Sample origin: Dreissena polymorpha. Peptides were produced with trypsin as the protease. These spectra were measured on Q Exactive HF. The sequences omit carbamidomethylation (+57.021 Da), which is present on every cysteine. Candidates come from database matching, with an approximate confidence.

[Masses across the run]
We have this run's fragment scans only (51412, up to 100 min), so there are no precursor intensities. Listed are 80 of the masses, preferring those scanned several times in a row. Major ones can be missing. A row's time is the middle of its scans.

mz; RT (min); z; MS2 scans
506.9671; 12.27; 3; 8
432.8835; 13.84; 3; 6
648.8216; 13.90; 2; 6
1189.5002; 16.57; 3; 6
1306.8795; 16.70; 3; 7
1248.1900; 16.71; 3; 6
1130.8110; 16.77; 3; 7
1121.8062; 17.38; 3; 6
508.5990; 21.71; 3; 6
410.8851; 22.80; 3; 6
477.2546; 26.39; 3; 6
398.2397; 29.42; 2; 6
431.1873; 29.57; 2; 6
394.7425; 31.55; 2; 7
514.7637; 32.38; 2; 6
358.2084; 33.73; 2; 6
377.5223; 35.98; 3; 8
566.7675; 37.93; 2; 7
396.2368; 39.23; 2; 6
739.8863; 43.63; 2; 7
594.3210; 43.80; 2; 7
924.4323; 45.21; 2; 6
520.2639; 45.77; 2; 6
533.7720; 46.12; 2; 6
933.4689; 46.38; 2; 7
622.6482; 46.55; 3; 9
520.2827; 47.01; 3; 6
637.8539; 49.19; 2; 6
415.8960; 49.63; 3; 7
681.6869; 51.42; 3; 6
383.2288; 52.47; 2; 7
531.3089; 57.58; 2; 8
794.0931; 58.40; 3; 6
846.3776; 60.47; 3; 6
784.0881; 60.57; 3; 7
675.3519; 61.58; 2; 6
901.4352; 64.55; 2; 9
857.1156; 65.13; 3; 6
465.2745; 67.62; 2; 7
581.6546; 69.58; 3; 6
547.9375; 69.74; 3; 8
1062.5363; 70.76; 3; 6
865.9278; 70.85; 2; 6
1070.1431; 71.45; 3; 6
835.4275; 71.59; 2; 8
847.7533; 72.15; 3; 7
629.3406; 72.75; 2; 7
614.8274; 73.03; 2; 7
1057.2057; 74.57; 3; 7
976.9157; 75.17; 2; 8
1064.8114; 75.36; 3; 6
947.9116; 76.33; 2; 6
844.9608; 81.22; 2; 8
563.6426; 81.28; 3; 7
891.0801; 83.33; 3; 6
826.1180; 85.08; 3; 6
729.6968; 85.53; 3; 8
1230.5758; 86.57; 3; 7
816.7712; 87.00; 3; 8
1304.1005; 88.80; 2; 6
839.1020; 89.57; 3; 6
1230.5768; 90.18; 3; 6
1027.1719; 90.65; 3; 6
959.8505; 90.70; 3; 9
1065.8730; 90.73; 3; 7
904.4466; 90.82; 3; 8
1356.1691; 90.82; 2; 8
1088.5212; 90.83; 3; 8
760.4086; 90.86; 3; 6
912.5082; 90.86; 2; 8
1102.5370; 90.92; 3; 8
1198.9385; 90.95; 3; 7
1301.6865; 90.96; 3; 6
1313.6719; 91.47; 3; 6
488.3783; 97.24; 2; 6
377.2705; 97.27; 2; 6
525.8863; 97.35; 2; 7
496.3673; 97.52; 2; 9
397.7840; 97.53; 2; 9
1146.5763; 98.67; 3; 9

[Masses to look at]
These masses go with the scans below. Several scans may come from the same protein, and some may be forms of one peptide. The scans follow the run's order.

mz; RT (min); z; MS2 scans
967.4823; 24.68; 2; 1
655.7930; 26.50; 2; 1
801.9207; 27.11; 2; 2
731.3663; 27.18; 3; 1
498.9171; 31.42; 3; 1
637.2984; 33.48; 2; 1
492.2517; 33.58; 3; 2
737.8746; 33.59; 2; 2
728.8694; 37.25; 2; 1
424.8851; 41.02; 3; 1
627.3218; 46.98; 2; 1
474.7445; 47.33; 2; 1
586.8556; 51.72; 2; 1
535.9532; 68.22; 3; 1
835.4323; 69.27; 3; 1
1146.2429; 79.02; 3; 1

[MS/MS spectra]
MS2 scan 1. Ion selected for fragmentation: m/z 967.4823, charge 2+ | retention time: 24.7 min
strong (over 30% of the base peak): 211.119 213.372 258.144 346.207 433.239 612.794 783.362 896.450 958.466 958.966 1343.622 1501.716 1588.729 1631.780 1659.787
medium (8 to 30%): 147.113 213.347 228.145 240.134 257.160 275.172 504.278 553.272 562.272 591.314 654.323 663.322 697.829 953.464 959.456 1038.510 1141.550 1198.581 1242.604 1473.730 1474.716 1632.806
Suggested sequence: ARPEAEEIGSTTTSASAQK
Reliability: highly likely, 90%
Fragment matches: y1+ 147.113, y2+ 275.172, y3+ 346.207, y4+ 433.239, y5+ 504.278, y6+ 591.314, y11+ 1038.510, b2+ 228.145, b6+ 654.323, b7+ 783.362, b8+ 896.450, b9+ 953.464, b11+ 1141.550, b12+ 1242.604, b15+ 1501.716, b16+ 1588.729, b17+ 1659.787, y2-H2O+ 257.160, y2-NH3+ 258.144, b2-NH3+ 211.119, b11-H2O++ 562.272, b12-H2O++ 612.794, b13-H2O++ 663.322, a17+ 1631.780, parent-H2O++ 958.466, parent-NH3++ 958.966

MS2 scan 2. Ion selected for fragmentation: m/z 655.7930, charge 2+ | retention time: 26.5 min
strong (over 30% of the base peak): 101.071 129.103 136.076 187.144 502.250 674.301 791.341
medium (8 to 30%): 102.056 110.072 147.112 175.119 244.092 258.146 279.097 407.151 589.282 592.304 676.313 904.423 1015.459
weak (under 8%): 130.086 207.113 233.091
Suggested sequence: YDQIDSSPEEK
Reliability: almost certain, 99%
Fragment matches: y1+ 147.112, y4+ 502.250, y5+ 589.282, y6+ 676.313, y7+ 791.341, y8+ 904.423, b2+ 279.097, b3+ 407.151, y1-H2O+ 129.103, y1-NH3+ 130.086, y2-H2O+ 258.146, y9-NH3+ 1015.459, internal-DQ 244.092, imm(Q) 101.071, imm(E) 102.056, imm(Y) 136.076

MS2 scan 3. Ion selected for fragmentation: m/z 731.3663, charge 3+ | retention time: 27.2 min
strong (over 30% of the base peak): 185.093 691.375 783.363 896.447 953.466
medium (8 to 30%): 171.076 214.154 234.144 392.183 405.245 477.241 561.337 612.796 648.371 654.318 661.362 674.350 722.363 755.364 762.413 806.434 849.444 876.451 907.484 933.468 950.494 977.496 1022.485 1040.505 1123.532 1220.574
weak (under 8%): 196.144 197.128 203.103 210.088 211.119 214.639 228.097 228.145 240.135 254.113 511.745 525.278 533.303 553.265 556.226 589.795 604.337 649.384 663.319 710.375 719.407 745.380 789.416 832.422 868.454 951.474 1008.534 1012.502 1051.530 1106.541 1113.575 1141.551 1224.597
Relative to scan 1, this peptide measures about 258.13 Da heavier. Recurring here: scan 1's b2+, b6+, b7+, b8+, b9+ and b11+. Shifted by that mass: that scan's y1+ to 405.245 (y3+ here), y2+ to 533.303 (y4+ here), y3+ to 604.337 (y5+ here), y4+ to 691.375 (y6+ here), y5+ to 762.413 (y7+ here).
Suggested sequence: ARPEAEEIGSTTTSASAQK[Carbamyl]SK
Reliability: highly likely, 90%
Fragment matches: y2+ 234.144, y3+ 405.245, y4+ 533.303, y5+ 604.337, y6+ 691.375, y7+ 762.413, y8+ 849.444, y9+ 950.494, y10+ 1051.530, b2+ 228.145, b5+ 525.278, b6+ 654.318, b7+ 783.363, b7++ 392.183, b8+ 896.447, b9+ 953.466, b9++ 477.241, b10+ 1040.505, b11+ 1141.551, y6-NH3+ 674.350, y7-NH3+ 745.380, y8-NH3+ 832.422, y9-NH3+ 933.468, b2-NH3+ 211.119, b10-H2O+ 1022.485, b10-H2O++ 511.745, b11-H2O+ 1123.532, b12-H2O+ 1224.597, b12-H2O++ 612.796, b13-H2O++ 663.319, a7+ 755.364, a8+ 868.454, a10+ 1012.502, internal-TT-H2O 185.093, internal-TT 203.103, internal-PEAEE 556.226

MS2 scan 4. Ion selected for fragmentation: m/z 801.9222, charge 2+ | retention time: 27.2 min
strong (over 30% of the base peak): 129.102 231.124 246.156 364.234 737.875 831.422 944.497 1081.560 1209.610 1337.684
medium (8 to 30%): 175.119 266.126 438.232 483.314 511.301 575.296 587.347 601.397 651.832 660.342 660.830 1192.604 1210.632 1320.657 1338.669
Suggested sequence: KHQQHIEDVLEAR
Reliability: almost certain, 99%
Fragment matches: y1+ 175.119, y2+ 246.156, y5+ 587.347, y7+ 831.422, y8+ 944.497, y9+ 1081.560, y11+ 1337.684, y12++ 737.875, y10-NH3+ 1192.604, y11-NH3+ 1320.657, y11-H2O++ 660.342, y11-NH3++ 660.830, b10-H2O+ 1210.632, internal-HQ 266.126

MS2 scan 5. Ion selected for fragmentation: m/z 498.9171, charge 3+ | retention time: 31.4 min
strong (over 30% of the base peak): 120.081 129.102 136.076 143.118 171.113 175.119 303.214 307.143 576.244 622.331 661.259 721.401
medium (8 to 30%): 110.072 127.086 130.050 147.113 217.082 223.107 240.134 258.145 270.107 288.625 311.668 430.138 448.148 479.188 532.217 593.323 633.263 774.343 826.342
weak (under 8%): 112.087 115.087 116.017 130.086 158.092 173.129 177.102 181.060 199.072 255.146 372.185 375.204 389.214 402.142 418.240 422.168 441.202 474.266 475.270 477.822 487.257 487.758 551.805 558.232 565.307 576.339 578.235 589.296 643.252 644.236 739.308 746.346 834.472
Suggested sequence: KGDACEIVGFDKR
Reliability: almost certain, 99%
Fragment matches: y1+ 175.119, y2+ 303.214, y3+ 418.240, y4+ 565.307, y5+ 622.331, y5++ 311.668, y6+ 721.401, y7+ 834.472, b4+ 372.185, b5+ 532.217, b6+ 661.259, b7+ 774.343, y1-NH3+ 158.092, b6-H2O+ 643.252, b6-NH3+ 644.236, a6+ 633.263, a7+ 746.346, imm(R-NH3) 112.087, imm(F) 120.081

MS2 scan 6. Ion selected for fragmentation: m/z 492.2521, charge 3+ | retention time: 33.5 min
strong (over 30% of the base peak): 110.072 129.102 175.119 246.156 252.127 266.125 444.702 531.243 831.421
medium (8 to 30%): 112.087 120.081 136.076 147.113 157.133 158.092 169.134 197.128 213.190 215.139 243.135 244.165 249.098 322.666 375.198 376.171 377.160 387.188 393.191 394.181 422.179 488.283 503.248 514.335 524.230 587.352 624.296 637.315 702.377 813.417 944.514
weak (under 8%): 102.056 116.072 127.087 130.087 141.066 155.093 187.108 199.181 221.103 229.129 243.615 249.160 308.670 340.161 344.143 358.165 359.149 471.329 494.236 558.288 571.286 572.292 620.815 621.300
Compared with scan 4, this peptide measures about 128.10 Da lighter. Recurring here: that scan's y1+, y2+, y5+, y7+ and y8+.
Suggested sequence: HQQHIEDVLEAR
Reliability: almost certain, 99%
Fragment matches: y1+ 175.119, y2+ 246.156, y3+ 375.198, y4+ 488.283, y5+ 587.352, y6+ 702.377, y7+ 831.421, y8+ 944.514, b2+ 266.125, b3+ 394.181, b4+ 531.243, b5++ 322.666, b6++ 387.188, b7++ 444.702, b8++ 494.236, y1-NH3+ 158.092, y2-NH3+ 229.129, y7-H2O+ 813.417, b2-NH3+ 249.098, b3-H2O+ 376.171, b3-NH3+ 377.160, a4+ 503.248, internal-IE-CO 215.139, internal-IE 243.135, internal-EDV 344.143, imm(E) 102.056, imm(H) 110.072, imm(R-NH3) 112.087

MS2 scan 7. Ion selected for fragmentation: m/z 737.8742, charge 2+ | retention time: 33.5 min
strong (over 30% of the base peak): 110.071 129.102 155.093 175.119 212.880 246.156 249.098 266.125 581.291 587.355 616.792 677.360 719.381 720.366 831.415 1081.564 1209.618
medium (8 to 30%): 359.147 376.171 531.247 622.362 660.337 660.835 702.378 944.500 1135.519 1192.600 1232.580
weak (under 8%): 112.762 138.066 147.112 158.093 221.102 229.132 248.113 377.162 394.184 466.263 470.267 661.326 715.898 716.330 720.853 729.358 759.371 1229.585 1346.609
The same neutral mass as scan 6, in a different charge state and at about the same time. The peaks in common include that scan's b3+, b4+, y1+, y2+, y5+, y6+, y7+ and y8+.
Suggested sequence: HQQHIEDVLEAR
Reliability: almost certain, 99%
Fragment matches: y1+ 175.119, y2+ 246.156, y5+ 587.355, y6+ 702.378, y7+ 831.415, y8+ 944.500, y9+ 1081.564, y10+ 1209.618, b2+ 266.125, b3+ 394.184, b4+ 531.247, b10+ 1229.585, y1-NH3+ 158.093, y2-NH3+ 229.132, y4-H2O+ 470.267, y10-NH3+ 1192.600, y11-H2O++ 660.337, y11-NH3++ 660.835, b2-H2O+ 248.113, b2-NH3+ 249.098, b3-H2O+ 376.171, b3-NH3+ 377.162, parent-NH3++ 729.358, imm(H) 110.071

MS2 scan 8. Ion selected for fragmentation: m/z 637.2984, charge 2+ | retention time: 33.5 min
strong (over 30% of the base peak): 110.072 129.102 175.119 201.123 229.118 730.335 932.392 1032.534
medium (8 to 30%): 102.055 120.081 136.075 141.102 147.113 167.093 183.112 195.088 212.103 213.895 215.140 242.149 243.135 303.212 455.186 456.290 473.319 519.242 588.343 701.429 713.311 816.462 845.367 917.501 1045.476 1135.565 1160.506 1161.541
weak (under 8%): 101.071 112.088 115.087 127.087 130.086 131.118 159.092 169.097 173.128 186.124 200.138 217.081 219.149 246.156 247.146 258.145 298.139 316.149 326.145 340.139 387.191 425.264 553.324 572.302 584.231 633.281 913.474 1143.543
Suggested sequence: IDISDPNNEEK
Reliability: almost certain, 99%
Fragment matches: y1+ 147.113, y4+ 519.242, y5+ 633.281, y6+ 730.335, y7+ 845.367, y8+ 932.392, y9+ 1045.476, y10+ 1160.506, b2+ 229.118, y1-H2O+ 129.102, y1-NH3+ 130.086, y2-H2O+ 258.145, y3-H2O+ 387.191, y6-NH3+ 713.311, a2+ 201.123, internal-DIS-H2O 298.139, internal-DIS 316.149, internal-PNN 326.145, internal-PNNE 455.186, internal-PNNEE 584.231, imm(E) 102.055

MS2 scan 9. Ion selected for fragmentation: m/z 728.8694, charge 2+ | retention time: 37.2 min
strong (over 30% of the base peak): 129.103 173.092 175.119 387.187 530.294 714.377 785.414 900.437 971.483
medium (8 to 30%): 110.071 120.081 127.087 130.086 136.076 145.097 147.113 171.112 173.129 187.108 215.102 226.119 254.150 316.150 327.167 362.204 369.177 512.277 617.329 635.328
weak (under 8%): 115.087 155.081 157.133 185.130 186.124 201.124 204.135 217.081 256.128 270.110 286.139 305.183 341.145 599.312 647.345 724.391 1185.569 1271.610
Suggested sequence: ATVDVADAPSPAGTGK
Reliability: almost certain, 99%
Fragment matches: y1+ 147.113, y2+ 204.135, y3+ 305.183, y4+ 362.204, y6+ 530.294, y7+ 617.329, y8+ 714.377, y9+ 785.414, y10+ 900.437, y11+ 971.483, y13+ 1185.569, b2+ 173.092, b4+ 387.187, y1-H2O+ 129.103, y1-NH3+ 130.086, y2-H2O+ 186.124, y2-NH3+ 187.108, y6-H2O+ 512.277, y7-H2O+ 599.312, b2-H2O+ 155.081, b3-H2O+ 254.150, b4-H2O+ 369.177, a2+ 145.097, internal-VA 171.112, internal-TV-CO 173.129, internal-TV 201.124, internal-VD 215.102, internal-PAG 226.119, internal-APS 256.128, internal-DVA 286.139, internal-TVD 316.150, internal-PAGT 327.167

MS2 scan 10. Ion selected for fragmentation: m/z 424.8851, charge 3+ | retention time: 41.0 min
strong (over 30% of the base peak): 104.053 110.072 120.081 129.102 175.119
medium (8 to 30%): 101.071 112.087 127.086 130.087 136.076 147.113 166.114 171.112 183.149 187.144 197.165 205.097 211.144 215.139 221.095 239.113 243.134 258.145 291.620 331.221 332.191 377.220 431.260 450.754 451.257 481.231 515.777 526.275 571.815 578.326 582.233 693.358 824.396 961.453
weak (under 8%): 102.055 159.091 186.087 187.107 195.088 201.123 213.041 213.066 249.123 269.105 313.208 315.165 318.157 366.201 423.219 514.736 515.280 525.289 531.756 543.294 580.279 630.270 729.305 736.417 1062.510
Suggested sequence: IPTHMDFVGQK
Reliability: almost certain, 99%
Fragment matches: y1+ 147.113, y3+ 332.191, y4+ 431.260, y5+ 578.326, y6+ 693.358, y7+ 824.396, y8+ 961.453, y8++ 481.231, y9+ 1062.510, y9++ 531.756, y10++ 580.279, b2+ 211.144, y1-H2O+ 129.102, y1-NH3+ 130.087, y2-NH3+ 258.145, y3-NH3+ 315.165, a2+ 183.149, internal-GQ 186.087, internal-TH 239.113, internal-HM 269.105, internal-PTHMD 582.233, internal-PTHMDF 729.305, imm(Q) 101.071, imm(M) 104.053, imm(H) 110.072, imm(F) 120.081

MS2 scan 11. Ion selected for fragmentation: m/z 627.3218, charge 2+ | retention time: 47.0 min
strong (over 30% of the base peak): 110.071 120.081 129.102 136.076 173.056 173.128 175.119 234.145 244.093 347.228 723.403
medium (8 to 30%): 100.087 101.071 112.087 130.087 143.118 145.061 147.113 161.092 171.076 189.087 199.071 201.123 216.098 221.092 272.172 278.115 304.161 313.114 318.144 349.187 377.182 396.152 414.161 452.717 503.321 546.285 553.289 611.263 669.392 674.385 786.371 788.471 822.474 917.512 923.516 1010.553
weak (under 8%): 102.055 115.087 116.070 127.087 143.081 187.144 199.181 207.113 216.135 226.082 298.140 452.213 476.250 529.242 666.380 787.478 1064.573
Suggested sequence: DGASTVGYGVISK
Reliability: almost certain, 99%
Fragment matches: y1+ 147.113, y2+ 234.145, y3+ 347.228, y5+ 503.321, y6+ 666.380, y7+ 723.403, y8+ 822.474, y9+ 923.516, y10+ 1010.553, b2+ 173.056, b3+ 244.093, y1-H2O+ 129.102, y1-NH3+ 130.087, y2-H2O+ 216.135, b3-H2O+ 226.082, b4-H2O+ 313.114, b5-H2O+ 414.161, a2+ 145.061, a3+ 216.098, internal-ST-CO 161.092, internal-ST-H2O 171.076, internal-TV-CO 173.128, internal-ST 189.087, internal-TV 201.123, internal-GY 221.092, internal-GYG 278.115, internal-VGYG 377.182, imm(Y) 136.076

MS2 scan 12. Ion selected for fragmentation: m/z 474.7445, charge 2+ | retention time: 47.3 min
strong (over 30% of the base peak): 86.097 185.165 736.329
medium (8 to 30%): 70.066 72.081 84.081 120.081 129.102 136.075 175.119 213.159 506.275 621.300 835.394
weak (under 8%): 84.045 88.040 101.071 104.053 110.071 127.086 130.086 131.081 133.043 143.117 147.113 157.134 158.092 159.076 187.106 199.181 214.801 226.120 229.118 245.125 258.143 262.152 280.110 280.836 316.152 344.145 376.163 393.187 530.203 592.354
Suggested sequence: LVDDLMSR
Reliability: almost certain, 99%
Fragment matches: y1+ 175.119, y2+ 262.152, y3+ 393.187, y4+ 506.275, y5+ 621.300, y6+ 736.329, y7+ 835.394, b2+ 213.159, y1-NH3+ 158.092, y2-NH3+ 245.125, y3-NH3+ 376.163, a2+ 185.165, internal-DL 229.118, internal-DDL 344.145, imm(V) 72.081, imm(L/I) 86.097, imm(D) 88.040, imm(M) 104.053

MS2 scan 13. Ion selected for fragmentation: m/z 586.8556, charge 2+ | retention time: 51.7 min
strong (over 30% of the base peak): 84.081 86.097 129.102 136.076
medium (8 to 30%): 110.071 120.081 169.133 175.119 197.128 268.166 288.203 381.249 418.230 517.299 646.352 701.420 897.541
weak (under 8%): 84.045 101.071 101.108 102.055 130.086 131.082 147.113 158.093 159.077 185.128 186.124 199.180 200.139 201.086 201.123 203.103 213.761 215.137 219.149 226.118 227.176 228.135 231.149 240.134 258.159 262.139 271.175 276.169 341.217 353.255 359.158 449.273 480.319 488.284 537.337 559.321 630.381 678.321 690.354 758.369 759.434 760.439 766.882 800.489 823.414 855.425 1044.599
Suggested sequence: KFPVAIVGVDK
Reliability: almost certain, 99%
Fragment matches: y1+ 147.113, y2+ 262.139, y4+ 418.230, y5+ 517.299, y6+ 630.381, y7+ 701.420, y8+ 800.489, y9+ 897.541, y9++ 449.273, y10+ 1044.599, b2+ 276.169, y1-H2O+ 129.102, y1-NH3+ 130.086, b2-H2O+ 258.159, a1+ 101.108, internal-PVA 268.166, internal-AIVG 341.217, internal-PVAI 381.249, internal-PVAIV 480.319, internal-PVAIVG 537.337, imm(K-NH3) 84.081, imm(L/I) 86.097, imm(F) 120.081
Further peaks fit a co-eluting peptide: VFDKDGNGYISAAELR, charge 3, m/z 585.63; its peaks: y1+ 175.119, y2+ 288.203, y4+ 488.284, y5+ 559.321, y6+ 646.352, y7+ 759.434

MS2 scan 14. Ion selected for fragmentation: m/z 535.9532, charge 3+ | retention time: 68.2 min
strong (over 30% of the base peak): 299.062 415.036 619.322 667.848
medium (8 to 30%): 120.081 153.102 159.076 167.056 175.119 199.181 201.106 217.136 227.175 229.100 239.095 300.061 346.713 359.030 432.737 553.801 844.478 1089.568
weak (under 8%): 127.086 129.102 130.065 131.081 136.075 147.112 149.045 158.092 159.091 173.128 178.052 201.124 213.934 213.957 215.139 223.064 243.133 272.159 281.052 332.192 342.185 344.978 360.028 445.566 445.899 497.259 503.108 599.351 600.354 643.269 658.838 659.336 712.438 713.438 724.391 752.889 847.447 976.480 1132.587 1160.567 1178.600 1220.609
Suggested sequence: TGLPMLEGDRFTLR
Reliability: almost certain, 99%
Fragment matches: y1+ 175.119, y5++ 346.713, y7++ 432.737, y8++ 497.259, y9++ 553.801, y10++ 619.322, y11++ 667.848, y11+++ 445.566, y12++ 724.391, b2+ 159.076, b3+ 272.159, y1-NH3+ 158.092, y7-NH3+ 847.447, y8-NH3+ 976.480, y9-NH3+ 1089.568, y10-NH3+ 1220.609, y11-H2O++ 658.838, y11-NH3++ 659.336, a2+ 131.081, internal-PM-CO 201.106, internal-TL 215.139, internal-PM 229.100, internal-LE 243.133, internal-LPM 342.185, imm(F) 120.081, y11+++ isotope 445.899

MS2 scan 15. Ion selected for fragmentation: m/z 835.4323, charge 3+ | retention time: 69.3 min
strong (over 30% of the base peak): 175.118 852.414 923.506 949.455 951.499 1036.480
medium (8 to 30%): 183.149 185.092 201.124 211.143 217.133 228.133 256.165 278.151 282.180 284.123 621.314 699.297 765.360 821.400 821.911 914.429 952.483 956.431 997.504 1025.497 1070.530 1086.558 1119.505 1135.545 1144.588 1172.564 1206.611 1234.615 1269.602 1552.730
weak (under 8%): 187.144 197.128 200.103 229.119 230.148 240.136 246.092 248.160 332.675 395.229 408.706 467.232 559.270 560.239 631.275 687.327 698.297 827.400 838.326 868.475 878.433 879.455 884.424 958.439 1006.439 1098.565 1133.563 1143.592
Suggested sequence: LKAAQEINMSPLAVSPSGSPMFAR at M+2
Reliability: highly likely, 90%
Fragment matches: y1+ 175.118, y5+ 621.314, y7+ 765.360, y8+ 852.414, y9+ 949.455, y10+ 1036.480, y11+ 1135.545, y12+ 1206.611, b8+ 868.475, b10+ 1086.558, y11-H2O++ 559.270, internal-PLA 282.180

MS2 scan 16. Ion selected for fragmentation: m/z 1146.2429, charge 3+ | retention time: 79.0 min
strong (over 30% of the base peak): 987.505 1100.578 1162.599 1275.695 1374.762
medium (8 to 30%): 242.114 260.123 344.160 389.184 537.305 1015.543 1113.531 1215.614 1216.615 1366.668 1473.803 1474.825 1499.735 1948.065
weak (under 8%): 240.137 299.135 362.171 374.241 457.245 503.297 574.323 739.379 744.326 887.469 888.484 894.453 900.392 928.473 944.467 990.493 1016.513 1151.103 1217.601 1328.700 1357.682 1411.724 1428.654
Suggested sequence: STQAGGNQSIQ[Deamidated]SGGSQPYTLVVLFQNHVYNLK
Reliability: less likely, 30%
Lower-ranked matches: STQAGGNQSIQSGGSQ[Deamidated]PYTLVVLFQNHVYNLK [less likely, 25%]; STQAGGNQSIQSGGSQPYTLVVLFQNHVYNLK at M+1 [less likely, 20%]; STQAGGN[Deamidated]QSIQSGGSQPYTLVVLFQNHVYNLK [less likely, 15%]
Fragment matches under the best match: y3+ 374.241, y4+ 537.305, y7+ 887.469, y8+ 1015.543, y9+ 1162.599, y10+ 1275.695, y11+ 1374.762, y12+ 1473.803, y16+ 1948.065, b8+ 744.326, b3-H2O+ 299.135, internal-PYT-H2O 344.160, internal-PYT 362.171, internal-QPY 389.184, internal-PYTLV 574.323

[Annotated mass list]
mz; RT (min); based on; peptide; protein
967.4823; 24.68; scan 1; ARPEAEEIGSTTTSASAQK; Signal peptidase complex subunit 1 (A0A9D4JS31)
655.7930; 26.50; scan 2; YDQIDSSPEEK; Elongation factor Tu (A0A9D4GGW5)
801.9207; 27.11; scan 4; KHQQHIEDVLEAR; Uncharacterized protein (A0A9D4N6X1)
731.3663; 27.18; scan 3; ARPEAEEIGSTTTSASAQK[Carbamyl]SK; Signal peptidase complex subunit 1 (A0A9D4JS31)
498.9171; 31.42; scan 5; KGDACEIVGFDKR; Elongation factor Tu (A0A9D4GGW5)
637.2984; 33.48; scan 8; IDISDPNNEEK; Uncharacterized protein (A0A9D4N6X1)
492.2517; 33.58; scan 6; HQQHIEDVLEAR; Uncharacterized protein (A0A9D4N6X1)
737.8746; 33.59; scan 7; HQQHIEDVLEAR; Uncharacterized protein (A0A9D4N6X1)
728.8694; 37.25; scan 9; ATVDVADAPSPAGTGK; Histone H2A (A0A9D4LTB6)
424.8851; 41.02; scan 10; IPTHMDFVGQK; Signal peptidase complex subunit 1 (A0A9D4JS31)
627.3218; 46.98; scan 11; DGASTVGYGVISK; Elongation factor Tu (A0A9D4GGW5)
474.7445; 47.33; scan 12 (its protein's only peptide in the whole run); LVDDLMSR; Mitochondria-eating protein C-terminal domain-containing protein (A0A9D4KNQ1) (rests on one peptide)
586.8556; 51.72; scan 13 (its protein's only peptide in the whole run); KFPVAIVGVDK; SH2 domain-containing protein (A0A9D4IXH9) (rests on one peptide)
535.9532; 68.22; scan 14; TGLPMLEGDRFTLR; Elongation factor Tu (A0A9D4GGW5)
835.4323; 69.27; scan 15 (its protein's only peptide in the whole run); LKAAQEINMSPLAVSPSGSPMFAR at M+2; La-related protein 6 (A0A9D4QK00) (rests on one peptide)
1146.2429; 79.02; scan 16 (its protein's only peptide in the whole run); STQAGGNQSIQ[Deamidated]SGGSQPYTLVVLFQNHVYNLK (uncertain); SH2 domain-containing protein (A0A9D4IXH9) (rests on one peptide)

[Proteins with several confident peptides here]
- Scans 1, 3 and 10: 3 peptides of Signal peptidase complex subunit 1 (DPMN_119604, A0A9D4JS31). These scans cover residues 14-24 and 86-106 of its 109 residues.
- Scans 2, 5, 11 and 14: 4 peptides of Elongation factor Tu (DPMN_118685, A0A9D4GGW5). These scans cover residues 92-102, 285-297 and 410-436 of its 465 residues.
- Scans 4, 6, 7 and 8: 3 peptides of Uncharacterized protein (DPMN_013181, A0A9D4N6X1). These scans cover residues 3-15 and 22-32 of its 618 residues.
- Scans 13 and 16: 2 peptides of SH2 domain-containing protein (DPMN_168722, A0A9D4IXH9). These scans cover residues 368-399 and 452-462 of its 462 residues.